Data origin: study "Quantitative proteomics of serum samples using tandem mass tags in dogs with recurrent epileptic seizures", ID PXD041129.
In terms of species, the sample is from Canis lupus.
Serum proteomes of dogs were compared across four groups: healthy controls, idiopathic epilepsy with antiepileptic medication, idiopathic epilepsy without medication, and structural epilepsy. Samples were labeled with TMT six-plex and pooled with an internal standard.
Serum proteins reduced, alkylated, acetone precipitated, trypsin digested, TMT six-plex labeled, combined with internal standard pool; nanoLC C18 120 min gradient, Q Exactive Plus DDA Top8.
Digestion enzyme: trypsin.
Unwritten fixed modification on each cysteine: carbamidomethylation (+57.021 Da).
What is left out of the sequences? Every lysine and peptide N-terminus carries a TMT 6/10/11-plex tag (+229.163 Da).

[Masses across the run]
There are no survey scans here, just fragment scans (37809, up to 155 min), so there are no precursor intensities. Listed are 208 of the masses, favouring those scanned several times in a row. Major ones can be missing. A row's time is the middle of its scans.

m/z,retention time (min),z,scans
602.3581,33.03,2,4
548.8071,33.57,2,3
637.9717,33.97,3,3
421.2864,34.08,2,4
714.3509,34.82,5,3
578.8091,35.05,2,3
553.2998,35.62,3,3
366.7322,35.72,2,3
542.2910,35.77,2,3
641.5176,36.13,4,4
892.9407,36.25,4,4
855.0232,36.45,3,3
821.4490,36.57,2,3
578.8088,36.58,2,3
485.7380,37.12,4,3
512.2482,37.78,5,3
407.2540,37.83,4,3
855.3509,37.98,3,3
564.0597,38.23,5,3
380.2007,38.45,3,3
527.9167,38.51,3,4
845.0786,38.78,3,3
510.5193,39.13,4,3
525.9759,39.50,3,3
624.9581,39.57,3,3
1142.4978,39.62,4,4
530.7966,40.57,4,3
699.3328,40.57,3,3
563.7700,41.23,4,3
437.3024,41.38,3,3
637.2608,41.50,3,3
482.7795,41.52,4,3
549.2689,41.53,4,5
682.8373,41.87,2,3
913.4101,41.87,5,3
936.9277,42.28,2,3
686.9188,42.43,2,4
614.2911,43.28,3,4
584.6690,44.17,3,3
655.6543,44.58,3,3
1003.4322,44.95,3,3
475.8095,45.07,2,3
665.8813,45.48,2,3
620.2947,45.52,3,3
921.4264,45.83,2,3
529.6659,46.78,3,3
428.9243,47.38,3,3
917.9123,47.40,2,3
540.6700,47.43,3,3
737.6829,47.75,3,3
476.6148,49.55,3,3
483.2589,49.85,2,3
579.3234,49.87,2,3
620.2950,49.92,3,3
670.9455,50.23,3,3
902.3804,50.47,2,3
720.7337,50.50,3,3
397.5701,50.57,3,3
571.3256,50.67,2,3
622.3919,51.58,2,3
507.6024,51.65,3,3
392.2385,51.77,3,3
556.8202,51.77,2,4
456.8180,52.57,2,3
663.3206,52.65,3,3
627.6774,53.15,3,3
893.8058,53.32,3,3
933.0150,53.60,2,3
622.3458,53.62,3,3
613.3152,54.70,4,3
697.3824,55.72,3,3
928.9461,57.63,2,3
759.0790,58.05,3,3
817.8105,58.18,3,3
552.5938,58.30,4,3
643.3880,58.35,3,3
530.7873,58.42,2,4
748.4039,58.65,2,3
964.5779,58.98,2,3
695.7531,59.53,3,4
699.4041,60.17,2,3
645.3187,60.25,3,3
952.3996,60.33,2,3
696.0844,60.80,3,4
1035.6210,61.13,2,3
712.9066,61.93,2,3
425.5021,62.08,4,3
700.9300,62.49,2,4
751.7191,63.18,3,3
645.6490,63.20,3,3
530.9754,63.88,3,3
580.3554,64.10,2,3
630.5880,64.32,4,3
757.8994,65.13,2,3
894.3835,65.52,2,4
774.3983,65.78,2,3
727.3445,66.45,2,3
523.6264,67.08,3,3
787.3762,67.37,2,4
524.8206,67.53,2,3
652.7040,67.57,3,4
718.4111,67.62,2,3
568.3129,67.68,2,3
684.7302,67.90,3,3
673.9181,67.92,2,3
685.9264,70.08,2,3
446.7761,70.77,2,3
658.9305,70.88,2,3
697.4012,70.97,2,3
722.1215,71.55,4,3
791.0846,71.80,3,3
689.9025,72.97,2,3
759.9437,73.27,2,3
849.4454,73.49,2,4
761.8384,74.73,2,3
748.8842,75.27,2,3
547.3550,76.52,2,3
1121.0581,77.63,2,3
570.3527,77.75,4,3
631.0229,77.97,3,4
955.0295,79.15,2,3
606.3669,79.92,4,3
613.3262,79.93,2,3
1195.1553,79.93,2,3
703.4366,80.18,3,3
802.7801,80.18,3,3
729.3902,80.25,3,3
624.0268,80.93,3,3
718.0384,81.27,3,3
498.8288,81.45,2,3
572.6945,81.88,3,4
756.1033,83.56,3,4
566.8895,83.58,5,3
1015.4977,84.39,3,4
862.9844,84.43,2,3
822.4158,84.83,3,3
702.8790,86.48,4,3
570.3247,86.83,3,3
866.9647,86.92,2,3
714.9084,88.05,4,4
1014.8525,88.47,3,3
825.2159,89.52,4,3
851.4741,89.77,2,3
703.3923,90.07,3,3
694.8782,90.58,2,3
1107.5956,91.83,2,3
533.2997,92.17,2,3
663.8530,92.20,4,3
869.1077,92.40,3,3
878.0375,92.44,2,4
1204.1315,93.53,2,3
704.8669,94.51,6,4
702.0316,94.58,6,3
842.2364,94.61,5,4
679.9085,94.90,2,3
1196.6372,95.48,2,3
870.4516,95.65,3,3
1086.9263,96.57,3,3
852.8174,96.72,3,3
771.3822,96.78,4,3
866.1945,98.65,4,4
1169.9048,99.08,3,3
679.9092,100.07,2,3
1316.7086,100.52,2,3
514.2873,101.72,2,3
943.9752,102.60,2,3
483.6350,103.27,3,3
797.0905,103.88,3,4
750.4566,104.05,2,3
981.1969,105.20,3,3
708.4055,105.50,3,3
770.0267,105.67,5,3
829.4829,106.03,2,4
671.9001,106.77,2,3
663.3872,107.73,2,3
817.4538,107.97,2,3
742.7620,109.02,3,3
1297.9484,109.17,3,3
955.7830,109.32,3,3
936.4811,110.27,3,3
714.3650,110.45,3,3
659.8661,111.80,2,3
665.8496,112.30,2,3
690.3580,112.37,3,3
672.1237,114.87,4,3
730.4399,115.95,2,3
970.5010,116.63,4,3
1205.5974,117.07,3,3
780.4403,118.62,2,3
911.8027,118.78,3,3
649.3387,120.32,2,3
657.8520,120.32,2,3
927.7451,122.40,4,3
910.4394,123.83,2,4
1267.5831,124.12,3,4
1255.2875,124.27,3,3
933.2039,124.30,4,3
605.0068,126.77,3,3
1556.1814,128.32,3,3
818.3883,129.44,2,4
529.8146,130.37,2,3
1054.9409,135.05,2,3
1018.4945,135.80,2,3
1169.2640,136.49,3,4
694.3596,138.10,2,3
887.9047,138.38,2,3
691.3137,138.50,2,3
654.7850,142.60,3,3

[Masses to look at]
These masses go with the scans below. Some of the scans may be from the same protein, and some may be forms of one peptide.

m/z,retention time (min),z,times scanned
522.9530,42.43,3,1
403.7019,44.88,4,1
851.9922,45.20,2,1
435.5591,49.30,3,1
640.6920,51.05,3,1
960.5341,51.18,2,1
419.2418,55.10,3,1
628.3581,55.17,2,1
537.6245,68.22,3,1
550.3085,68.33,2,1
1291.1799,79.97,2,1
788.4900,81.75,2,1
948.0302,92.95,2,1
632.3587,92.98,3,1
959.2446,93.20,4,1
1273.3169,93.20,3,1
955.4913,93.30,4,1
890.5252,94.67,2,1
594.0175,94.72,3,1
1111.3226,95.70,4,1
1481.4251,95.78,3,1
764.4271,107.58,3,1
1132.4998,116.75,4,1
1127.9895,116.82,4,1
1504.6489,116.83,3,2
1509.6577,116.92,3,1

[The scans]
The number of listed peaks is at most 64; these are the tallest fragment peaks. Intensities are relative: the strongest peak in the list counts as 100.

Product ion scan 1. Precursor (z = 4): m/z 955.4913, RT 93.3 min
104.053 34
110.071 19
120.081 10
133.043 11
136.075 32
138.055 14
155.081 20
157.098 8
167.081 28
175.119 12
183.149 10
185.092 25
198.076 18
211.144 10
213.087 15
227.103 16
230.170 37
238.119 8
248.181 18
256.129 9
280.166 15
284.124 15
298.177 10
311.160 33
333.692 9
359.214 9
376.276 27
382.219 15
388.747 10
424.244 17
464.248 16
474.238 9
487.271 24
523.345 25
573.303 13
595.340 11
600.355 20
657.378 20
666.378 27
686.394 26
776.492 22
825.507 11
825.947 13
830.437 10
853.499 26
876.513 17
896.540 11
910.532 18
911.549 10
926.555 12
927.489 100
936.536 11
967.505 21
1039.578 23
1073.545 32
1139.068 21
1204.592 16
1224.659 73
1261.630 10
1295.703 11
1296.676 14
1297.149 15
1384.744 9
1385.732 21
Match: GPPNAPLYPLYHTPGEPDMMLAPSIPGEVLQER via the M+3 peak 90%
Fragment matches: [(104.05, "immonium M"), (110.07, "immonium H"), (136.08, "immonium Y"), (175.12, "y1"), (230.17, "intact tag"), (238.12, "int(TPG-H2O)"), (256.13, "int(TPG)"), (280.17, "int(PSI-H2O)"), (284.12, "int(PGE)"), (298.18, "int(PSI)"), (464.25, "y8++"), (595.34, "b4"), (666.38, "b5"), (825.95, "b13++"), (830.44, "y7"), (876.51, "b7"), (927.49, "y8"), (967.51, "b16++"), (1039.58, "b8"), (1073.55, "b18++"), (1139.07, "b19++"), (1204.59, "b20++"), (1224.66, "y11"), (1295.70, "y12")]

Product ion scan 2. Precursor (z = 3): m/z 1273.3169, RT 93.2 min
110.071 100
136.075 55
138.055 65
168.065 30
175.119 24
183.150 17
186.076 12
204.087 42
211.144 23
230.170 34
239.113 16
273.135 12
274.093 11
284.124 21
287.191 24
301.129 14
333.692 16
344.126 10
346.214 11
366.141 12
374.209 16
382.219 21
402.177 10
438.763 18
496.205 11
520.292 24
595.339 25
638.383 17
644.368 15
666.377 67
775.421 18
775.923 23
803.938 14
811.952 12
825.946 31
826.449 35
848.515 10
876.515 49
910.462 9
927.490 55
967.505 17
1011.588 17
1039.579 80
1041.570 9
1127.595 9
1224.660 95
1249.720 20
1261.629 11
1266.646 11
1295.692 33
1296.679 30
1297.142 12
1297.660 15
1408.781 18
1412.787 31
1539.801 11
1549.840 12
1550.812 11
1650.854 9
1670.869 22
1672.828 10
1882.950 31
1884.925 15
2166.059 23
Match: GPPNAPLYPLYHTPGEPDMMLAPSIPGEVLQER via the M+2 peak 99%
Fragment matches: [(110.07, "immonium H"), (136.08, "immonium Y"), (175.12, "y1"), (183.15, "int(PL-CO)"), (211.14, "int(PL)"), (230.17, "intact tag"), (239.11, "int(HT)"), (273.14, "int(YH-CO)"), (284.12, "int(PGE)"), (287.19, "b1"), (301.13, "int(YH)"), (344.13, "int(PDM)"), (374.21, "int(PLY)"), (402.18, "int(YHT)"), (496.21, "int(PGEPD)"), (595.34, "b4"), (638.38, "a5"), (644.37, "y5"), (666.38, "b5"), (775.42, "b12++"), (775.92, "b12++ 13C"), (825.95, "b13++"), (826.45, "b13++ 13C"), (848.52, "a7"), (876.52, "b7"), (910.46, "y8-NH3"), (927.49, "y8"), (967.51, "b16++"), (1011.59, "a8"), (1039.58, "b8"), (1127.60, "y10"), (1224.66, "y11"), (1249.72, "b10"), (1266.65, "precursor-H2O+++"), (1295.69, "y12"), (1408.78, "y13"), (1412.79, "b11"), (1549.84, "b12"), (1670.87, "y15"), (1882.95, "y17"), (2166.06, "y20")]

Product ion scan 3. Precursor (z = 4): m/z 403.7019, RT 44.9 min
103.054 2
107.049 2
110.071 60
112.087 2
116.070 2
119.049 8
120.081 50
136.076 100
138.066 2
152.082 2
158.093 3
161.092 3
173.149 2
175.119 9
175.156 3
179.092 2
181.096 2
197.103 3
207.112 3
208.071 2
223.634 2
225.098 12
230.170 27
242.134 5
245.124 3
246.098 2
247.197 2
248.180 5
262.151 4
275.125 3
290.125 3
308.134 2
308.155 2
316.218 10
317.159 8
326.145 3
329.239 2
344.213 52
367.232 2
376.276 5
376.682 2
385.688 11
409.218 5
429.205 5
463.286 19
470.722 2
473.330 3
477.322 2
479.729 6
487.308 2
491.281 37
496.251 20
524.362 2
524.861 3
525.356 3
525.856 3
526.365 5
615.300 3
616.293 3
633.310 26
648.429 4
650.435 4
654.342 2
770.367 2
Match: NFYTSHHSFSR 99%
Fragment matches: [(110.07, "immonium H"), (112.09, "immonium R-NH3"), (120.08, "immonium F"), (136.08, "immonium Y"), (158.09, "y1-NH3"), (175.12, "y1"), (197.10, "int(SH-CO)"), (225.10, "int(SH)"), (230.17, "intact tag"), (245.12, "y2-NH3"), (262.15, "y2"), (275.13, "int(HH)"), (308.13, "int(TSH-H2O)"), (308.16, "y5-H2O++"), (316.22, "a1"), (317.16, "y5++"), (326.15, "int(TSH)"), (344.21, "b1"), (376.68, "y6-H2O++"), (385.69, "y6++"), (409.22, "y3"), (429.21, "y7++"), (463.29, "a2"), (470.72, "y8-H2O++"), (479.73, "y8++"), (491.28, "b2"), (496.25, "y4"), (615.30, "y5-H2O"), (633.31, "y5"), (654.34, "b3"), (770.37, "y6")]

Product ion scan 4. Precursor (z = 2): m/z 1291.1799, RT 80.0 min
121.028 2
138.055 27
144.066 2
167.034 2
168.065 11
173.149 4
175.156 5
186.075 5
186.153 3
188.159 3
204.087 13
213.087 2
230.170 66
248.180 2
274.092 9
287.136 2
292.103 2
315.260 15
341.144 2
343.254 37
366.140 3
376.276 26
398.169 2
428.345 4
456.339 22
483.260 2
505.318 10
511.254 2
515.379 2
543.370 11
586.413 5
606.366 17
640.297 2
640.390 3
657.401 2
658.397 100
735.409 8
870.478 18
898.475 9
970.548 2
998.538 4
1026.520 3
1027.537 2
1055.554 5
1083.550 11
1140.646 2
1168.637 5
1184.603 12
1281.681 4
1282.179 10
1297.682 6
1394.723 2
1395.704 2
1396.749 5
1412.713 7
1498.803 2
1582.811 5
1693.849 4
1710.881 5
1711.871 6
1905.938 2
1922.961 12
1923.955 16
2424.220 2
Match: LLSDPDQGIEVTGQYETEK via the M+1 peak 99%
Fragment matches: [(213.09, "int(DP)"), (230.17, "intact tag"), (287.14, "int(TGQ)"), (315.26, "a1"), (341.14, "int(PDQ)"), (343.25, "b1"), (376.28, "y1"), (398.17, "int(PDQG)"), (428.35, "a2"), (456.34, "b2"), (505.32, "y2"), (511.25, "int(PDQGI)"), (515.38, "a3"), (543.37, "b3"), (606.37, "y3"), (640.30, "int(PDQGIE)"), (640.39, "b4-H2O"), (658.40, "b4"), (735.41, "y4"), (870.48, "b6"), (898.48, "y5"), (998.54, "b7"), (1026.52, "y6"), (1055.55, "b8"), (1083.55, "y7"), (1140.65, "a9"), (1168.64, "b9"), (1184.60, "y8"), (1281.68, "precursor-H2O++"), (1282.18, "precursor-H2O++ 13C"), (1297.68, "b10"), (1396.75, "b11"), (1412.71, "y10"), (1582.81, "y12"), (1693.85, "y13-NH3"), (1710.88, "y13"), (1711.87, "y13 13C"), (1905.94, "y15-NH3"), (1922.96, "y15"), (1923.96, "y15 13C")]

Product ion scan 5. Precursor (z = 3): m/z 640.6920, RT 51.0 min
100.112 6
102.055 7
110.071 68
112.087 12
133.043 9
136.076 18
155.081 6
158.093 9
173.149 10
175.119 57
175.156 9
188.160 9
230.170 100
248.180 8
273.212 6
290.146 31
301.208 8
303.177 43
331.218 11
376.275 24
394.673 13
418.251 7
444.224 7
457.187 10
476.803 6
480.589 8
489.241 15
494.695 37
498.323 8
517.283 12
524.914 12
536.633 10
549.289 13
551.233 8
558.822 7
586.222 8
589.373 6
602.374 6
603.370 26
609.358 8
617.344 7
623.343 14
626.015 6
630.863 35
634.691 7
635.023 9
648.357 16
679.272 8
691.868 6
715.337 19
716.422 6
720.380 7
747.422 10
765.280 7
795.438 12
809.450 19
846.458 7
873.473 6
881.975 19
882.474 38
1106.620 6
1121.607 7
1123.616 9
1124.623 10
Match: TSMVVTKPEGEQR 99%
Fragment matches: [(102.06, "immonium E"), (112.09, "immonium R-NH3"), (158.09, "y1-NH3"), (175.12, "y1"), (230.17, "intact tag"), (303.18, "y2"), (331.22, "b1"), (418.25, "b2"), (489.24, "y4"), (549.29, "b3"), (603.37, "b7++"), (634.69, "precursor-H2O+++"), (635.02, "precursor-NH3+++"), (648.36, "b4"), (715.34, "y6"), (716.42, "b9++"), (747.42, "b5"), (795.44, "y12++"), (809.45, "b11++"), (873.47, "b12++")]

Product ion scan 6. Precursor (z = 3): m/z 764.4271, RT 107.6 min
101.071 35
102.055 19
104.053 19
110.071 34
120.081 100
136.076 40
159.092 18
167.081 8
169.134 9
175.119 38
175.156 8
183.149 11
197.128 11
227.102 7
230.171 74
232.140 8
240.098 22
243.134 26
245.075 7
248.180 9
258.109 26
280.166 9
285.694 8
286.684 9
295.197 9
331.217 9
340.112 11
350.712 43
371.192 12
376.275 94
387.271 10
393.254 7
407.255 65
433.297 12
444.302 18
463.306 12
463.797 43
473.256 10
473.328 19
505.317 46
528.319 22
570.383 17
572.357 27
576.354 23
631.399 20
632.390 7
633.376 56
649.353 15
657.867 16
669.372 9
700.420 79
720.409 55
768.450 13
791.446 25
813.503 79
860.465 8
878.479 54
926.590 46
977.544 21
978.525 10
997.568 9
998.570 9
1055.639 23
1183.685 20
Match: TIQQLLEQMVSASGAEK 99%
Fragment matches: [(101.07, "immonium Q"), (102.06, "immonium E"), (104.05, "immonium M"), (230.17, "intact tag"), (240.10, "int(EQ-H2O)"), (243.13, "int(LE)"), (258.11, "int(EQ)"), (280.17, "y3-NH3++"), (331.22, "b1"), (371.19, "int(LEQ)"), (376.28, "y1"), (444.30, "b2"), (505.32, "y2"), (572.36, "b3"), (576.35, "y3"), (633.38, "y4"), (700.42, "b4"), (720.41, "y5"), (791.45, "y6"), (813.50, "b5"), (860.47, "y14++"), (878.48, "y7"), (926.59, "b6"), (977.54, "y8"), (1055.64, "b7"), (1183.69, "b8")]

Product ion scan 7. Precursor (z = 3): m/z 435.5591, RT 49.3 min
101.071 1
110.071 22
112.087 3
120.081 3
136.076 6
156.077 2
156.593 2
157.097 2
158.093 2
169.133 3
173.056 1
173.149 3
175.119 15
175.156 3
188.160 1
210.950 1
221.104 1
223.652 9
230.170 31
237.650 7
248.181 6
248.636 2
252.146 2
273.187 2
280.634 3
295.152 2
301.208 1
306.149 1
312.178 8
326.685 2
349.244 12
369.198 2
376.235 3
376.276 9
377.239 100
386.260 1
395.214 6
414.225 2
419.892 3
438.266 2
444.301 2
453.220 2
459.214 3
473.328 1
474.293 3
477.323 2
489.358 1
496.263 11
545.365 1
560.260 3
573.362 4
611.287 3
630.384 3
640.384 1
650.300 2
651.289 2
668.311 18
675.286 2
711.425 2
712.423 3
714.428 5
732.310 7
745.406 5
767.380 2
Match: FPVGDTM(ox)HR 99%
Fragment matches: [(110.07, "immonium H"), (112.09, "immonium R-NH3"), (120.08, "immonium F"), (156.59, "y2++"), (157.10, "int(VG)"), (158.09, "y1-NH3"), (173.06, "int(GD)"), (175.12, "y1"), (230.17, "intact tag"), (248.64, "y4-CH4SO++"), (280.63, "y4++"), (295.15, "y2-NH3"), (312.18, "y2"), (349.24, "a1"), (377.24, "b1"), (395.21, "y3-CH4SO"), (414.23, "precursor-CH4SO+++"), (459.21, "y3"), (474.29, "b2"), (496.26, "y4-CH4SO"), (545.37, "a3"), (560.26, "y4"), (573.36, "b3"), (611.29, "y5-CH4SO"), (630.38, "b4"), (668.31, "y6-CH4SO"), (675.29, "y5"), (732.31, "y6"), (745.41, "b5"), (767.38, "y7-CH4SO")]

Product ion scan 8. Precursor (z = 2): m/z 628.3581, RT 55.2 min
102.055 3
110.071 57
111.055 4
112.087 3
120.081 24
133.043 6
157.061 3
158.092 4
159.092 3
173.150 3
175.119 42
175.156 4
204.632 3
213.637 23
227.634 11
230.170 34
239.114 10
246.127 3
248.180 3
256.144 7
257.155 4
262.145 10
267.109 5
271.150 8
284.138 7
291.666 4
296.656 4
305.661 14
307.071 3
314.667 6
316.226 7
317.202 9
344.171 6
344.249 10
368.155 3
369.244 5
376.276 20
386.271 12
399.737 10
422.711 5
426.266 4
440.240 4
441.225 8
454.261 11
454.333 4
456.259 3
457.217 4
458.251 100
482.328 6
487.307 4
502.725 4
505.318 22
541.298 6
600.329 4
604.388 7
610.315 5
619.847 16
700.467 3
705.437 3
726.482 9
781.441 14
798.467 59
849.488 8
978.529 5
Match: RIPSDPWR 80%
Fragment matches: [(112.09, "immonium R-NH3"), (158.09, "y1-NH3"), (159.09, "immonium W"), (175.12, "y1"), (230.17, "intact tag"), (344.17, "y2-NH3"), (386.27, "b1"), (399.74, "b5++"), (440.24, "y3-H2O"), (441.23, "y3-NH3"), (458.25, "y3"), (482.33, "b2-NH3"), (541.30, "b7++"), (619.85, "precursor-NH3++"), (781.44, "b5-NH3"), (798.47, "b5")]

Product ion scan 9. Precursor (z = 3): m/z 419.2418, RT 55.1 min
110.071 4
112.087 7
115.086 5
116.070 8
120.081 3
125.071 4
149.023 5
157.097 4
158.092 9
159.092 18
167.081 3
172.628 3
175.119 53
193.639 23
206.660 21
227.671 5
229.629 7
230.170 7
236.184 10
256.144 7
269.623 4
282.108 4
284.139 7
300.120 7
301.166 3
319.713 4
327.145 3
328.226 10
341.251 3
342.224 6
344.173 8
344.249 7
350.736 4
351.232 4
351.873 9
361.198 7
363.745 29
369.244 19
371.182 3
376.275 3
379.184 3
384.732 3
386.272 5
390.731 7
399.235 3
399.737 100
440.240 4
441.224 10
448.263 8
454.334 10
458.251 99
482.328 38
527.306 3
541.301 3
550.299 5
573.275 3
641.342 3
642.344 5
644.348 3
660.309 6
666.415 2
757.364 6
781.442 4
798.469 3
Match: RIPSDPWR 99%
Fragment matches: [(112.09, "immonium R-NH3"), (158.09, "y1-NH3"), (159.09, "immonium W"), (175.12, "y1"), (193.64, "b1++"), (229.63, "y3++"), (230.17, "intact tag"), (256.14, "int(PW-CO)"), (282.11, "int(PSD-H2O)"), (284.14, "int(PW)"), (300.12, "int(PSD)"), (342.22, "b4++"), (344.17, "y2-NH3"), (361.20, "y2"), (379.18, "y6++"), (386.27, "b1"), (390.73, "b5-H2O++"), (399.74, "b5++"), (440.24, "y3-H2O"), (441.22, "y3-NH3"), (448.26, "b6++"), (458.25, "y3"), (482.33, "b2-NH3"), (541.30, "b7++"), (573.28, "y4"), (660.31, "y5"), (666.42, "b4-NH3"), (757.36, "y6"), (781.44, "b5-NH3"), (798.47, "b5")]

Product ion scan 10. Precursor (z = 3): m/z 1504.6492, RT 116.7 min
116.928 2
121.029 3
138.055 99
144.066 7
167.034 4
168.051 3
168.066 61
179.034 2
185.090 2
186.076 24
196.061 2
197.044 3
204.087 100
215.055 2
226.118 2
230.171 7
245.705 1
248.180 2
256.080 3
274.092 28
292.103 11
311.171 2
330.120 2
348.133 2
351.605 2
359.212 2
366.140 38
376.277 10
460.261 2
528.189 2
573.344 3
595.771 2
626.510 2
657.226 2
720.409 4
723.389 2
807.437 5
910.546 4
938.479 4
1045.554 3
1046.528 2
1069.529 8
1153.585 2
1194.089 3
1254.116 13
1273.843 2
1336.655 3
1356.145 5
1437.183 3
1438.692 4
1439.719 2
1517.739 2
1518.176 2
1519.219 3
Match: ETLFSMMPGLNMTMDK with an N-glycan of about 2206 Da, composition not settled, taking the precursor as the M+2 isotope peak 90%
Fragment matches: [(138.06, "HexNAc fragment oxonium"), (144.07, "HexNAc fragment oxonium"), (168.07, "HexNAc-2H2O oxonium"), (186.08, "HexNAc-H2O oxonium"), (204.09, "HexNAc oxonium"), (230.17, "intact tag"), (274.09, "NeuAc-H2O oxonium"), (292.10, "NeuAc oxonium"), (359.21, "b1"), (366.14, "HexHexNAc oxonium"), (376.28, "y1"), (460.26, "b2"), (528.19, "Hex2HexNAc oxonium"), (573.34, "b3"), (657.23, "HexHexNAcNeuAc oxonium"), (720.41, "b4"), (723.39, "y4"), (807.44, "b5"), (938.48, "b6"), (1069.53, "b7"), (1254.12, "Y1++"), (1517.74, "Y4++")]

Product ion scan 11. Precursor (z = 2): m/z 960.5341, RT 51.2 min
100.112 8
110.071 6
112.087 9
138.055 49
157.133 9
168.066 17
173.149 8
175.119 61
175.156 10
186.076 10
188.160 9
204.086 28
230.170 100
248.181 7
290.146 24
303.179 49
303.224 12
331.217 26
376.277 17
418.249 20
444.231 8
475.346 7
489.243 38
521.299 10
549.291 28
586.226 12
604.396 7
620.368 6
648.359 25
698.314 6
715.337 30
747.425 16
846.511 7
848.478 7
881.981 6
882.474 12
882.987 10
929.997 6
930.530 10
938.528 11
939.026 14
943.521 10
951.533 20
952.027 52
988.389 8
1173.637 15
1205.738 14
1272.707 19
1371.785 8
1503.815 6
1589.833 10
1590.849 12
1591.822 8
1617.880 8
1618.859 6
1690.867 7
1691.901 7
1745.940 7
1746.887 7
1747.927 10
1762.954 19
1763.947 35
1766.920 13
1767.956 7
Same neutral mass as scan 5, in a different charge state and at about the same time. The peaks in common include scan 5's b2, b3, b4, b5, y1, y2, y4 and y6.
Match: TSMVVTKPEGEQR 99%
Fragment matches: [(112.09, "immonium R-NH3"), (175.12, "y1"), (230.17, "intact tag"), (303.18, "y2"), (303.22, "a1"), (331.22, "b1"), (418.25, "b2"), (489.24, "y4"), (521.30, "a3"), (549.29, "b3"), (620.37, "a4"), (648.36, "b4"), (698.31, "y6-NH3"), (715.34, "y6"), (747.43, "b5"), (848.48, "b6"), (951.53, "precursor-H2O++"), (952.03, "precursor-NH3++"), (1173.64, "y8"), (1205.74, "b7"), (1272.71, "y9"), (1371.79, "y10"), (1589.83, "y12"), (1590.85, "y12 13C"), (1617.88, "b11"), (1745.94, "b12")]

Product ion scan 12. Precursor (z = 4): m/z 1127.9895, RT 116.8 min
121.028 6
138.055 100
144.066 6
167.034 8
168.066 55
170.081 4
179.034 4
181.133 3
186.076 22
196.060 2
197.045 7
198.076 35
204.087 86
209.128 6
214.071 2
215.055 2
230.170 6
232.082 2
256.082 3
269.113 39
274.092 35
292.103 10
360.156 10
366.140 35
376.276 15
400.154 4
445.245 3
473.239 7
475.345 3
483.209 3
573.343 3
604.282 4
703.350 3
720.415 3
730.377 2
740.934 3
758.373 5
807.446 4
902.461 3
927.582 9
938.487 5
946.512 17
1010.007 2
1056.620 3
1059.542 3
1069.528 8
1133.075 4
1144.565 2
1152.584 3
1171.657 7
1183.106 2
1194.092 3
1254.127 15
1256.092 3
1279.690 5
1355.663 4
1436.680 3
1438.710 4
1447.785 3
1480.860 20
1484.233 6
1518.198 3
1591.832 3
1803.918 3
Match: ETLFSMMPGLN(HexNAc4Hex5NeuAc2)MTMDK 90%
Fragment matches: [(138.06, "HexNAc fragment oxonium"), (144.07, "HexNAc fragment oxonium"), (168.07, "HexNAc-2H2O oxonium"), (186.08, "HexNAc-H2O oxonium"), (204.09, "HexNAc oxonium"), (230.17, "intact tag"), (274.09, "NeuAc-H2O oxonium"), (292.10, "NeuAc oxonium"), (366.14, "HexHexNAc oxonium"), (376.28, "y1"), (573.34, "b3"), (720.42, "b4"), (807.45, "b5"), (938.49, "b6"), (1069.53, "b7"), (1152.58, "Y0++"), (1254.13, "Y1++"), (1355.66, "Y2++"), (1436.68, "Y3++")]

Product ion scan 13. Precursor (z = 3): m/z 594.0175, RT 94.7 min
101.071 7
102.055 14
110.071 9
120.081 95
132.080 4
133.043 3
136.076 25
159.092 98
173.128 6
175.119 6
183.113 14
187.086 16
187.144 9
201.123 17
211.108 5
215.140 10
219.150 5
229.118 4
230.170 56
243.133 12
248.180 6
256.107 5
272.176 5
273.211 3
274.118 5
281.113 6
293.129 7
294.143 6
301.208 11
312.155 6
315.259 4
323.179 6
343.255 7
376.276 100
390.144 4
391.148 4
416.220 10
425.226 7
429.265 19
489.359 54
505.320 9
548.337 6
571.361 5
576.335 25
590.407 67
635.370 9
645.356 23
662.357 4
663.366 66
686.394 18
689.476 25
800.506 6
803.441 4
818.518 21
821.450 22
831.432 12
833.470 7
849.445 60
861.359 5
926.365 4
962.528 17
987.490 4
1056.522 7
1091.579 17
Match: AQFSWIEVTLK 99%
Fragment matches: [(101.07, "immonium Q"), (102.06, "immonium E"), (120.08, "immonium F"), (159.09, "immonium W"), (173.13, "int(VT-CO)"), (183.11, "int(VT-H2O)"), (187.14, "int(TL-CO)"), (201.12, "int(VT)"), (211.11, "int(EV-H2O)"), (215.14, "int(TL)"), (229.12, "int(EV)"), (230.17, "intact tag"), (243.13, "int(IE)"), (256.11, "int(SW-H2O)"), (273.21, "a1"), (274.12, "int(SW)"), (301.21, "b1"), (376.28, "y1"), (429.27, "b2"), (489.36, "y2"), (548.34, "a3"), (576.34, "b3"), (590.41, "y3"), (635.37, "a4"), (645.36, "b4-H2O"), (663.37, "b4"), (689.48, "y4"), (800.51, "y5-H2O"), (818.52, "y5"), (821.45, "a5"), (831.43, "b5-H2O"), (849.45, "b5"), (962.53, "b6"), (1091.58, "b7")]

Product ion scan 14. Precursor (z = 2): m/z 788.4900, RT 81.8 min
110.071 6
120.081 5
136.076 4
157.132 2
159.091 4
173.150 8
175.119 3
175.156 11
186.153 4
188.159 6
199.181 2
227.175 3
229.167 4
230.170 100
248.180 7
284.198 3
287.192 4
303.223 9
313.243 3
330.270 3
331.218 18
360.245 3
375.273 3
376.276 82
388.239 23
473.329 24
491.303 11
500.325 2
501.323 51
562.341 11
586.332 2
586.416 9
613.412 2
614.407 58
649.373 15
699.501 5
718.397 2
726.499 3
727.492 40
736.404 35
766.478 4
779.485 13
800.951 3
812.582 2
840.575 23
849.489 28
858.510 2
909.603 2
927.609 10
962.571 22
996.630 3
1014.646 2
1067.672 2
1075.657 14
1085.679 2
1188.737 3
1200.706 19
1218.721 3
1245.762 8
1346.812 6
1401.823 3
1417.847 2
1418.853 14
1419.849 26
Match: TGLLLLSSADK 99%
Fragment matches: [(199.18, "int(LL-CO)"), (227.18, "int(LL)"), (230.17, "intact tag"), (284.20, "int(GLL)"), (303.22, "a1"), (331.22, "b1"), (360.25, "a2"), (376.28, "y1"), (388.24, "b2"), (473.33, "a3"), (491.30, "y2"), (501.32, "b3"), (562.34, "y3"), (586.42, "a4"), (614.41, "b4"), (649.37, "y4"), (699.50, "a5"), (718.40, "y5-H2O"), (727.49, "b5"), (736.40, "y5"), (779.49, "precursor-H2O++"), (812.58, "a6"), (840.58, "b6"), (849.49, "y6"), (909.60, "b7-H2O"), (927.61, "b7"), (962.57, "y7"), (996.63, "b8-H2O"), (1014.65, "b8"), (1067.67, "b9-H2O"), (1075.66, "y8"), (1085.68, "b9"), (1188.74, "y9"), (1200.71, "b10"), (1245.76, "y10")]

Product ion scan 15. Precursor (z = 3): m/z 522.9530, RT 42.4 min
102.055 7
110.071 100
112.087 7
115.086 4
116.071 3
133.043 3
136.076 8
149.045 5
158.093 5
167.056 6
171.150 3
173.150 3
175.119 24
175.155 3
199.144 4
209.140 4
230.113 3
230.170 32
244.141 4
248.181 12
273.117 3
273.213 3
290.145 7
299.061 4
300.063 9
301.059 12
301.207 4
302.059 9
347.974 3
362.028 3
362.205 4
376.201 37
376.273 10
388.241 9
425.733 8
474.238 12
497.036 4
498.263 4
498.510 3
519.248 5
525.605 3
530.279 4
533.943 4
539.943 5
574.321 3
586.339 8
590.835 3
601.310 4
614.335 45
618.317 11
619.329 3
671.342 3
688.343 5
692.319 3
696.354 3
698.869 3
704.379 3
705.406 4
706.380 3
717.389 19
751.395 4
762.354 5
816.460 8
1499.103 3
Match: ASPEHVVVTQN(deam)R 99%
Fragment matches: [(102.06, "immonium E"), (110.07, "immonium H"), (112.09, "immonium R-NH3"), (158.09, "y1-NH3"), (171.15, "int(VV-CO)"), (175.12, "y1"), (199.14, "int(VV)"), (230.11, "int(TQ)"), (230.17, "intact tag"), (273.12, "y2-NH3"), (273.21, "a1"), (290.15, "y2"), (301.21, "b1"), (376.20, "b5++"), (388.24, "b2"), (425.73, "b6++"), (519.25, "y4"), (586.34, "a4"), (614.34, "b4"), (618.32, "y5"), (717.39, "y6"), (751.40, "b5"), (816.46, "y7")]

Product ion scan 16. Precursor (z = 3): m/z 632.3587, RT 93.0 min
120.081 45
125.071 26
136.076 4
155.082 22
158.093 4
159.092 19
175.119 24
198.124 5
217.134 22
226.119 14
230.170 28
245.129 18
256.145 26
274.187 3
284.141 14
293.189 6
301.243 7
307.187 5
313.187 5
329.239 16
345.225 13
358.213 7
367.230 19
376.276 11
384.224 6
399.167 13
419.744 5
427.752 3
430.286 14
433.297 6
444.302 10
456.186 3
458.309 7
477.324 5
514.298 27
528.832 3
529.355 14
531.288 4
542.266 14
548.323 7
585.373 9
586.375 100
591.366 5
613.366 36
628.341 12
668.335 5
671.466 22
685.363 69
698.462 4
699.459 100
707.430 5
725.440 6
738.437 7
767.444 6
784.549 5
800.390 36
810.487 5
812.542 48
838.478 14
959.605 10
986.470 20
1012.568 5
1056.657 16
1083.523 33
Match: VTVGLLPWDGPGEGLR 99%
Fragment matches: [(155.08, "int(GP)"), (158.09, "y1-NH3"), (159.09, "immonium W"), (175.12, "y1"), (230.17, "intact tag"), (256.15, "int(PW-CO)"), (284.14, "int(PW)"), (301.24, "a1"), (329.24, "b1"), (345.23, "y3"), (399.17, "int(PWD)"), (430.29, "b2"), (456.19, "int(PWDG)"), (529.36, "b3"), (531.29, "y5"), (542.27, "y10++"), (586.38, "b4"), (628.34, "y6"), (668.34, "y7-NH3"), (671.47, "a5"), (685.36, "y7"), (699.46, "b5"), (784.55, "a6"), (800.39, "y8"), (812.54, "b6"), (986.47, "y9"), (1083.52, "y10")]
Another precursor seems to contribute: HFVPGAPFLLQALVR (3+, m/z 632.05): y2 274.19, y4 458.31, b2 514.30, b3 613.37, b5 767.44, b6 838.48, y8 959.61, y9 1056.66

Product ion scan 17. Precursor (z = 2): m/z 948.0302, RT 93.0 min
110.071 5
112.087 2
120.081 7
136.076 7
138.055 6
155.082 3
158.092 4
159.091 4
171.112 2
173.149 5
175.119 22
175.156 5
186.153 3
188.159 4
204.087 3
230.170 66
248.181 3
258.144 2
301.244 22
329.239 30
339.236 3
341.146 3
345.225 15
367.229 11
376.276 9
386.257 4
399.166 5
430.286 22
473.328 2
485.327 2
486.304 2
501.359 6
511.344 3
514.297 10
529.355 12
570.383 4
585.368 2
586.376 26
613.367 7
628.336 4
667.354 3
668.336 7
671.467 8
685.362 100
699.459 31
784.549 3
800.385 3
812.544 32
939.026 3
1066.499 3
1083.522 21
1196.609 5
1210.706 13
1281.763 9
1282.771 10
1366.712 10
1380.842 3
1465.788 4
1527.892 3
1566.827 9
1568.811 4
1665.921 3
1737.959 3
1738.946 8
Same neutral mass as scan 16, in a different charge state and at about the same time. The peaks in common include that scan's b5, b6, y1, y3, y6, y7, y8 and y10.
Match: VTVGLLPWDGPGEGLR 99%
Fragment matches: [(112.09, "immonium R-NH3"), (155.08, "int(GP)"), (158.09, "y1-NH3"), (159.09, "immonium W"), (171.11, "int(GL)"), (175.12, "y1"), (230.17, "intact tag"), (258.14, "int(TVG)"), (301.24, "a1"), (329.24, "b1"), (341.15, "int(GPGE)"), (345.23, "y3"), (399.17, "int(PWD)"), (430.29, "b2"), (501.36, "a3"), (511.34, "b3-H2O"), (529.36, "b3"), (586.38, "b4"), (628.34, "y6"), (667.35, "y7-H2O"), (668.34, "y7-NH3"), (671.47, "a5"), (685.36, "y7"), (699.46, "b5"), (784.55, "a6"), (800.39, "y8"), (812.54, "b6"), (939.03, "precursor-H2O++"), (1066.50, "y10-NH3"), (1083.52, "y10"), (1196.61, "y11"), (1210.71, "b9"), (1366.71, "y13"), (1465.79, "y14"), (1566.83, "y15")]

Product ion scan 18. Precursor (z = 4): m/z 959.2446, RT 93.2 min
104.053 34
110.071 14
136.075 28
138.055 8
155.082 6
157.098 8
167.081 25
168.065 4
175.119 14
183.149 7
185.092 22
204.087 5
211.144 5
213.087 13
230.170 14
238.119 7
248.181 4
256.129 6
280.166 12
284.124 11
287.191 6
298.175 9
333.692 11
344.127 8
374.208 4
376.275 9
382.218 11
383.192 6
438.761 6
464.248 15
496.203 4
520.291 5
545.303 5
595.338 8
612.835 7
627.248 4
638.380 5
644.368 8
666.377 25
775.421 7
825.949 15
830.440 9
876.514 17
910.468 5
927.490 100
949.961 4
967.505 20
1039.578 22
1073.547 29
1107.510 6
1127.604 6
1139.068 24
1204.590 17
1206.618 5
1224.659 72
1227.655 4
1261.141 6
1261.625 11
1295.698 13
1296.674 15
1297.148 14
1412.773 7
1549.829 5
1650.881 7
Match: GPPNAPLYPLYHTPGEPDMM(ox)LAPSIPGEVLQER via the M+2 peak 75%; alternatively GPPNAPLYPLYHTPGEPDM(ox)MLAPSIPGEVLQER via the M+2 peak 25%
The fragments leave the site open.
Fragment matches (first sequence): [(104.05, "immonium M"), (110.07, "immonium H"), (136.08, "immonium Y"), (155.08, "int(PG)"), (157.10, "int(PS-CO)"), (167.08, "int(PS-H2O)"), (175.12, "y1"), (183.15, "int(PL-CO)"), (185.09, "int(PS)"), (211.14, "int(PL)"), (213.09, "int(PD)"), (230.17, "intact tag"), (238.12, "int(TPG-H2O)"), (256.13, "int(TPG)"), (280.17, "int(PSI-H2O)"), (284.12, "int(PGE)"), (287.19, "b1"), (298.18, "int(PSI)"), (344.13, "int(PDM)"), (374.21, "int(PLY)"), (383.19, "int(PGEV)"), (464.25, "y8++"), (496.20, "int(PGEPD)"), (545.30, "y4"), (595.34, "b4"), (612.84, "y11++"), (627.25, "int(PGEPDM)"), (638.38, "a5"), (644.37, "y5"), (666.38, "b5"), (775.42, "b12++"), (825.95, "b13++"), (830.44, "y7"), (876.51, "b7"), (910.47, "y8-NH3"), (927.49, "y8"), (949.96, "y17++"), (967.51, "b16++"), (1039.58, "b8"), (1073.55, "b18++"), (1127.60, "y10"), (1139.07, "b19++"), (1224.66, "y11"), (1295.70, "y12"), (1412.77, "b11"), (1549.83, "b12"), (1650.88, "b13")]

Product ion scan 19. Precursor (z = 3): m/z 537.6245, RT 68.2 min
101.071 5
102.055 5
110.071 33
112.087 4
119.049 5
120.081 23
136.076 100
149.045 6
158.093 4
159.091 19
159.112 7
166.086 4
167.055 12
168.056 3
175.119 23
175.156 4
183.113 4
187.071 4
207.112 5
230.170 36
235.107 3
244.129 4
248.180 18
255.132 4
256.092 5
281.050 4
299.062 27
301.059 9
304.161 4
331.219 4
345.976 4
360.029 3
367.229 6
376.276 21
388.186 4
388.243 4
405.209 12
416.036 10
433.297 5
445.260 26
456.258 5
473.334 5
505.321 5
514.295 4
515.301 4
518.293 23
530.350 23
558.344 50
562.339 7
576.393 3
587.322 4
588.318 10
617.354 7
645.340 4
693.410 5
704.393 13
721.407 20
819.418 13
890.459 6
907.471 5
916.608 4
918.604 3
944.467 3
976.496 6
Match: TGGIYADSVLTER 99%
Fragment matches: [(102.06, "immonium E"), (112.09, "immonium R-NH3"), (136.08, "immonium Y"), (158.09, "y1-NH3"), (175.12, "y1"), (187.07, "int(AD)"), (207.11, "int(YA-CO)"), (230.17, "intact tag"), (235.11, "int(YA)"), (304.16, "y2"), (331.22, "b1"), (388.19, "y3-NH3"), (388.24, "b2"), (405.21, "y3"), (445.26, "b3"), (518.29, "y4"), (530.35, "a4"), (558.34, "b4"), (693.41, "a5"), (704.39, "y6"), (721.41, "b5"), (819.42, "y7"), (890.46, "y8"), (907.47, "b7"), (976.50, "b8-H2O")]

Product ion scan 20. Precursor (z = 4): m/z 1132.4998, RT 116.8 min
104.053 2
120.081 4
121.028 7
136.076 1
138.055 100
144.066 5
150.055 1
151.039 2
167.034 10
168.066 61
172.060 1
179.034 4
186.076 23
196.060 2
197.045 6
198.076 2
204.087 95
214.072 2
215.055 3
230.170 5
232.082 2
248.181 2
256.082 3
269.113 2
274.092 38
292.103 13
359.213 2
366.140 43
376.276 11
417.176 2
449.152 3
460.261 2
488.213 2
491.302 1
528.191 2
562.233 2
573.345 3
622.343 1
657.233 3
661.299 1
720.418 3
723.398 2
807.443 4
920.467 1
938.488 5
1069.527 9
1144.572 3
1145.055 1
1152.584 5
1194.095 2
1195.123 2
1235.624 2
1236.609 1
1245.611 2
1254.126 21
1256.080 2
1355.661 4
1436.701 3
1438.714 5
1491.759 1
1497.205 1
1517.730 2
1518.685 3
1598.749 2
Match: ETLFSMMPGLNMTMDK with an N-glycan of about 2223 Da, composition not settled 90%
Fragment matches: [(104.05, "immonium M"), (120.08, "immonium F"), (138.06, "HexNAc fragment oxonium"), (144.07, "HexNAc fragment oxonium"), (168.07, "HexNAc-2H2O oxonium"), (186.08, "HexNAc-H2O oxonium"), (204.09, "HexNAc oxonium"), (230.17, "intact tag"), (359.21, "b1"), (366.14, "HexHexNAc oxonium"), (376.28, "y1"), (460.26, "b2"), (491.30, "y2"), (528.19, "Hex2HexNAc oxonium"), (573.35, "b3"), (622.34, "y3"), (720.42, "b4"), (723.40, "y4"), (807.44, "b5"), (920.47, "b6-H2O"), (938.49, "b6"), (1069.53, "b7"), (1152.58, "Y0++"), (1235.62, "y9"), (1254.13, "Y1++"), (1355.66, "Y2++"), (1436.70, "Y3++"), (1598.75, "Y5++")]

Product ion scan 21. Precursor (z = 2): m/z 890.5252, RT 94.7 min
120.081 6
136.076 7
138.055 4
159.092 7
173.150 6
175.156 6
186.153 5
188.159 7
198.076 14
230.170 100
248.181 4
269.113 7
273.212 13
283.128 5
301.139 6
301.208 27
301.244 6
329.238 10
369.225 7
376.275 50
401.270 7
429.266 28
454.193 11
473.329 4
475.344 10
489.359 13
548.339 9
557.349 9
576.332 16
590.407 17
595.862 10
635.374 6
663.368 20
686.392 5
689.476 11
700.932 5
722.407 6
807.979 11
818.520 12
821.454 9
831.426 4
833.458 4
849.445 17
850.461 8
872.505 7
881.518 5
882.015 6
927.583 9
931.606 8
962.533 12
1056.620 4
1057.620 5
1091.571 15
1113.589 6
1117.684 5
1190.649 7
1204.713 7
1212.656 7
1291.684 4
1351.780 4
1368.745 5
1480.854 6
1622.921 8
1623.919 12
The same neutral mass as scan 13, in a different charge state and at about the same time. Recurring here: scan 13's b5, b6, b7, y1, y2, y3, y4 and y5.
Match: AQFSWIEVTLK 99%
Fragment matches: [(120.08, "immonium F"), (159.09, "immonium W"), (230.17, "intact tag"), (273.21, "a1"), (301.21, "b1"), (376.28, "y1"), (401.27, "a2"), (429.27, "b2"), (489.36, "y2"), (548.34, "a3"), (576.33, "b3"), (590.41, "y3"), (635.37, "a4"), (663.37, "b4"), (689.48, "y4"), (818.52, "y5"), (821.45, "a5"), (831.43, "b5-H2O"), (849.45, "b5"), (881.52, "precursor-H2O++"), (882.02, "precursor-NH3++"), (931.61, "y6"), (962.53, "b6"), (1091.57, "b7"), (1117.68, "y7"), (1190.65, "b8"), (1204.71, "y8"), (1291.68, "b9"), (1351.78, "y9")]
Another precursor seems to contribute: VLDEFKPLVDEPQNLVK (3+, m/z 890.86): y2 475.34, b3 557.35, b4 686.39, b5 833.46, y6 927.58, y7 1056.62, y11 1480.85

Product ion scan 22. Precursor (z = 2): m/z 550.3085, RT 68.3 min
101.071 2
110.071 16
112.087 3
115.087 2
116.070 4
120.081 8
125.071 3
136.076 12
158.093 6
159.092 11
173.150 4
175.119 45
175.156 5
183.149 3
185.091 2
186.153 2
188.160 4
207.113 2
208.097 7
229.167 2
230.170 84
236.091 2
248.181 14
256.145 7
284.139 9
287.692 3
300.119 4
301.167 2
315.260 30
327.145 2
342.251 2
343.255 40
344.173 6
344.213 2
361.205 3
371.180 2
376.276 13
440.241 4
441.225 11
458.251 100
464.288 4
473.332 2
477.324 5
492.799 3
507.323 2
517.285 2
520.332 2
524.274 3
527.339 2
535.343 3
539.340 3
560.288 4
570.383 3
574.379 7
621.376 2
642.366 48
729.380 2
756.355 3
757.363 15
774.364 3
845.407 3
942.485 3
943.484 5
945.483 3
Relative to scan 9, the neutral mass is about 156.10 Da lighter. The peaks in common include that scan's y1, y3 and y6. Shifted by that mass: scan 9's b5 to 642.37 (b4 here).
Match: IPSDPWR 95%
Fragment matches: [(112.09, "immonium R-NH3"), (158.09, "y1-NH3"), (159.09, "immonium W"), (175.12, "y1"), (185.09, "int(PS)"), (230.17, "intact tag"), (256.15, "int(PW-CO)"), (284.14, "int(PW)"), (300.12, "int(PSD)"), (315.26, "a1"), (343.26, "b1"), (344.17, "y2-NH3"), (440.24, "y3-H2O"), (441.23, "y3-NH3"), (458.25, "y3"), (527.34, "b3"), (642.37, "b4"), (757.36, "y6")]

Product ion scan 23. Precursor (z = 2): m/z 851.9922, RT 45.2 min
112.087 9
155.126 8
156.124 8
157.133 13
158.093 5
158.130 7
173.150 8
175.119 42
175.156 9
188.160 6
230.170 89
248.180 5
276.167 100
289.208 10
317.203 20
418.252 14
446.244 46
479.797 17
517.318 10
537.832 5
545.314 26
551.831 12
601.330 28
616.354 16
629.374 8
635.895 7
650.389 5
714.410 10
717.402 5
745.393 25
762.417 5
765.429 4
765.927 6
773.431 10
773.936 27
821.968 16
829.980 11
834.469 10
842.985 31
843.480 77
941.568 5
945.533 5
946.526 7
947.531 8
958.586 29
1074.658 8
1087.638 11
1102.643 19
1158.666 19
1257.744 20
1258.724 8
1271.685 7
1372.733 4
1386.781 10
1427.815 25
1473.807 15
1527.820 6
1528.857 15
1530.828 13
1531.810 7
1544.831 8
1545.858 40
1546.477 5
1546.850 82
Match: SEVAEKPVETR 99%
Fragment matches: [(112.09, "immonium R-NH3"), (158.09, "y1-NH3"), (175.12, "y1"), (230.17, "intact tag"), (276.17, "y2"), (289.21, "a1"), (317.20, "b1"), (418.25, "a2"), (446.24, "b2"), (479.80, "y6++"), (517.32, "a3"), (545.31, "b3"), (551.83, "b6++"), (601.33, "y5"), (616.35, "b4"), (629.37, "y9++"), (714.41, "b9++"), (717.40, "a5"), (745.39, "b5"), (842.99, "precursor-H2O++"), (843.48, "precursor-NH3++"), (941.57, "y6-NH3"), (958.59, "y6"), (1074.66, "a6"), (1087.64, "y7"), (1102.64, "b6"), (1158.67, "y8"), (1257.74, "y9"), (1386.78, "y10"), (1427.82, "b9"), (1528.86, "b10")]

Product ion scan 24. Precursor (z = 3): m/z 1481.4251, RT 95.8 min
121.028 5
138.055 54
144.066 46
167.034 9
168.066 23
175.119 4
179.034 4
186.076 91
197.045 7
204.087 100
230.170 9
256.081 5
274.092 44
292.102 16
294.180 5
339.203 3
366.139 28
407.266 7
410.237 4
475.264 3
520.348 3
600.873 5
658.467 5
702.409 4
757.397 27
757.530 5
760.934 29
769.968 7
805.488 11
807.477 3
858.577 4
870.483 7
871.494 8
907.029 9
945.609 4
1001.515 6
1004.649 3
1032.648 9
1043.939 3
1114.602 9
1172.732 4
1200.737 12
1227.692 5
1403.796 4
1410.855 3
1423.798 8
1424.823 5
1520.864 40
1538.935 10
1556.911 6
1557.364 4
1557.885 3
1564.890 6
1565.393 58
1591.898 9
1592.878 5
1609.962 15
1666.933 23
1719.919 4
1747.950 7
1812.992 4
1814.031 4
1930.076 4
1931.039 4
Match: AKVTSSPAPIQAPPVILMLPGQSVNR plus O-linked sugar of composition HexNAc2Hex2NeuAc2 (+1312.455 Da), site not determined 90%
Fragment matches: [(138.06, "HexNAc fragment oxonium"), (144.07, "HexNAc fragment oxonium"), (168.07, "HexNAc-2H2O oxonium"), (175.12, "y1"), (186.08, "HexNAc-H2O oxonium"), (204.09, "HexNAc oxonium"), (230.17, "intact tag"), (274.09, "NeuAc-H2O oxonium"), (292.10, "NeuAc oxonium"), (294.18, "int(PPV)"), (339.20, "int(PIQ)"), (366.14, "HexHexNAc oxonium"), (407.27, "int(PPVI)"), (410.24, "int(APIQ)"), (475.26, "y4"), (520.35, "int(PPVIL)"), (600.87, "b8++"), (658.47, "b2"), (757.40, "y7"), (757.53, "b3"), (760.93, "y14++"), (769.97, "b11++"), (805.49, "b12++"), (858.58, "b4"), (870.48, "y8"), (945.61, "b5"), (1001.52, "y9"), (1004.65, "a6"), (1032.65, "b6"), (1043.94, "Y0+++"), (1114.60, "y10"), (1200.74, "b8"), (1227.69, "y11"), (1410.86, "b10"), (1423.80, "y13"), (1520.86, "y14"), (1538.94, "b11"), (1565.39, "Y0++"), (1591.90, "y15"), (1609.96, "b12"), (1666.93, "Y1++"), (1930.08, "y18")]

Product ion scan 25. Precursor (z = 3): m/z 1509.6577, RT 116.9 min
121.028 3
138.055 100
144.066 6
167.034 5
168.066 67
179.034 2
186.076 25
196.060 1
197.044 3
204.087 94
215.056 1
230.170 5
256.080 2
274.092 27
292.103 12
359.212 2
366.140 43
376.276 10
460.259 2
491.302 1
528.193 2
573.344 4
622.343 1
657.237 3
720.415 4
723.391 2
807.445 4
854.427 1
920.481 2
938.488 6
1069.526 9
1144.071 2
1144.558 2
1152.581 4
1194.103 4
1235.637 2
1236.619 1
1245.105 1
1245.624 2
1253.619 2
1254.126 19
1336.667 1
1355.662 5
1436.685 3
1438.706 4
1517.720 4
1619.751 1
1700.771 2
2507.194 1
Match: ETLFSMMPGLNMTMDK, glycosylated (about 2223 Da of glycan, composition uncertain) 90%
Fragment matches: [(138.06, "HexNAc fragment oxonium"), (144.07, "HexNAc fragment oxonium"), (168.07, "HexNAc-2H2O oxonium"), (186.08, "HexNAc-H2O oxonium"), (204.09, "HexNAc oxonium"), (230.17, "intact tag"), (359.21, "b1"), (366.14, "HexHexNAc oxonium"), (376.28, "y1"), (460.26, "b2"), (491.30, "y2"), (528.19, "Hex2HexNAc oxonium"), (573.34, "b3"), (622.34, "y3"), (720.42, "b4"), (723.39, "y4"), (807.45, "b5"), (854.43, "y5"), (920.48, "b6-H2O"), (938.49, "b6"), (1069.53, "b7"), (1152.58, "Y0++"), (1235.64, "y9"), (1254.13, "Y1++"), (1336.67, "b10"), (1355.66, "Y2++"), (1436.69, "Y3++"), (1517.72, "Y4++")]

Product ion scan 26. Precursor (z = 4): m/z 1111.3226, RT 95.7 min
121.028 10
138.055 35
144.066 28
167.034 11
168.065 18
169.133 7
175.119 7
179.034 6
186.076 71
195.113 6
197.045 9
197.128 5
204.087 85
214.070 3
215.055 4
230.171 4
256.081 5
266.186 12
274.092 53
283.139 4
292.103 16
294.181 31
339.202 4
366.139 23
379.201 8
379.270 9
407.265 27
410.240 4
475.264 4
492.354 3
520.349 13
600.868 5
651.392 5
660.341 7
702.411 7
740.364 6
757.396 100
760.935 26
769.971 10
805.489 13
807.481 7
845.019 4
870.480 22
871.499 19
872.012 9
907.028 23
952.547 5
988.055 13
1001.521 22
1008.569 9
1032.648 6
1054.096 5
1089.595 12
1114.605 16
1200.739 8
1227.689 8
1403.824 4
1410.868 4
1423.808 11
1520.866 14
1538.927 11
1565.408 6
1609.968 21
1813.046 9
Match: AKVTSSPAPIQAPPVILMLPGQSVNR, carrying O-linked sugar of composition HexNAc2Hex2NeuAc2 (+1312.455 Da) at an undetermined site 90%
Fragment matches: [(138.06, "HexNAc fragment oxonium"), (144.07, "HexNAc fragment oxonium"), (168.07, "HexNAc-2H2O oxonium"), (169.13, "int(PV-CO)"), (175.12, "y1"), (186.08, "HexNAc-H2O oxonium"), (195.11, "int(PP)"), (197.13, "int(PV)"), (204.09, "HexNAc oxonium"), (230.17, "intact tag"), (274.09, "NeuAc-H2O oxonium"), (283.14, "int(PGQ)"), (292.10, "NeuAc oxonium"), (294.18, "int(PPV)"), (339.20, "int(PIQ)"), (366.14, "HexHexNAc oxonium"), (379.20, "y7++"), (379.27, "b3++"), (407.27, "int(PPVI)"), (410.24, "int(APIQ)"), (475.26, "y4"), (520.35, "int(PPVIL)"), (600.87, "b8++"), (651.39, "int(PPVILM)"), (660.34, "y6"), (740.36, "y7-NH3"), (757.40, "y7"), (760.94, "y14++"), (769.97, "b11++"), (805.49, "b12++"), (870.48, "y8"), (1001.52, "y9"), (1032.65, "b6"), (1114.61, "y10"), (1200.74, "b8"), (1227.69, "y11"), (1410.87, "b10"), (1423.81, "y13"), (1520.87, "y14"), (1538.93, "b11"), (1565.41, "Y0++"), (1609.97, "b12")]

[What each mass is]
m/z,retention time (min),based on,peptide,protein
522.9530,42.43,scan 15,ASPEHVVVTQN(deam)R,ITIH4
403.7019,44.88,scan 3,NFYTSHHSFSR,ITIH4
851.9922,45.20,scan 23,SEVAEKPVETR,ITIH4
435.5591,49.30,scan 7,FPVGDTM(ox)HR,ITIH4
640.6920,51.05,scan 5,TSMVVTKPEGEQR,ITIH4
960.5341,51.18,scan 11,TSMVVTKPEGEQR,ITIH4
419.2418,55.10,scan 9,RIPSDPWR,ITIH4
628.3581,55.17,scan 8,RIPSDPWR (uncertain),"ITIH4, if the peptide is right"
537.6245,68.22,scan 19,TGGIYADSVLTER,ITIH4
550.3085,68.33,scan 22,IPSDPWR,ITIH4
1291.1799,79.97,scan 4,LLSDPDQGIEVTGQYETEK via the M+1 peak,ITIH4
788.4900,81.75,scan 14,TGLLLLSSADK,ITIH4
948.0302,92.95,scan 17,VTVGLLPWDGPGEGLR,ITIH4
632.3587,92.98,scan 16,VTVGLLPWDGPGEGLR,ITIH4
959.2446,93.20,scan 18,GPPNAPLYPLYHTPGEPDMM(ox)LAPSIPGEVLQER via the M+2 peak (site uncertain),ITIH4
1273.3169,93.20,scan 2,GPPNAPLYPLYHTPGEPDMMLAPSIPGEVLQER via the M+2 peak,ITIH4
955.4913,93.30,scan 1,GPPNAPLYPLYHTPGEPDMMLAPSIPGEVLQER via the M+3 peak,ITIH4
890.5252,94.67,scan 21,AQFSWIEVTLK,ITIH4
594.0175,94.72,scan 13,AQFSWIEVTLK,ITIH4
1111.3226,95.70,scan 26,AKVTSSPAPIQAPPVILMLPGQSVNR with O-linked sugar of composition HexNAc2Hex2NeuAc2 (+1312.455 Da); the site is not settled,ITIH4
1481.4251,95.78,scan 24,AKVTSSPAPIQAPPVILMLPGQSVNR with O-linked sugar of composition HexNAc2Hex2NeuAc2 (+1312.455 Da); the site is not settled,ITIH4
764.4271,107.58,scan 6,TIQQLLEQMVSASGAEK,ITIH4
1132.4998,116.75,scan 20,ETLFSMMPGLNMTMDK carrying about 2223 Da of N-glycan of unsettled composition,ITIH4
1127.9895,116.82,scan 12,ETLFSMMPGLN(HexNAc4Hex5NeuAc2)MTMDK,ITIH4
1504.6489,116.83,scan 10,"ETLFSMMPGLNMTMDK with an N-glycan of about 2206 Da, composition not settled, taking the precursor as the M+2 isotope peak",ITIH4
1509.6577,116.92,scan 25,ETLFSMMPGLNMTMDK plus an N-glycan near 2223 Da; its composition is open,ITIH4

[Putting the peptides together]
- Scans 1, 2, 3, 4, 5, 6, 7, 9, 10, 11, 12, 13, 14, 15, 16, 17, 18, 19, 20, 21, 22, 23, 24, 25 and 26: 16 peptides of Inter-alpha-trypsin inhibitor heavy chain 4 (ITIH4, A0A8C0M760). These scans cover residues 621-637, 658-681, 686-705, 707-719, 731-738, 743-801, 815-844, 852-863 and 872-914 of its 986 residues. Scan 8 may belong here too.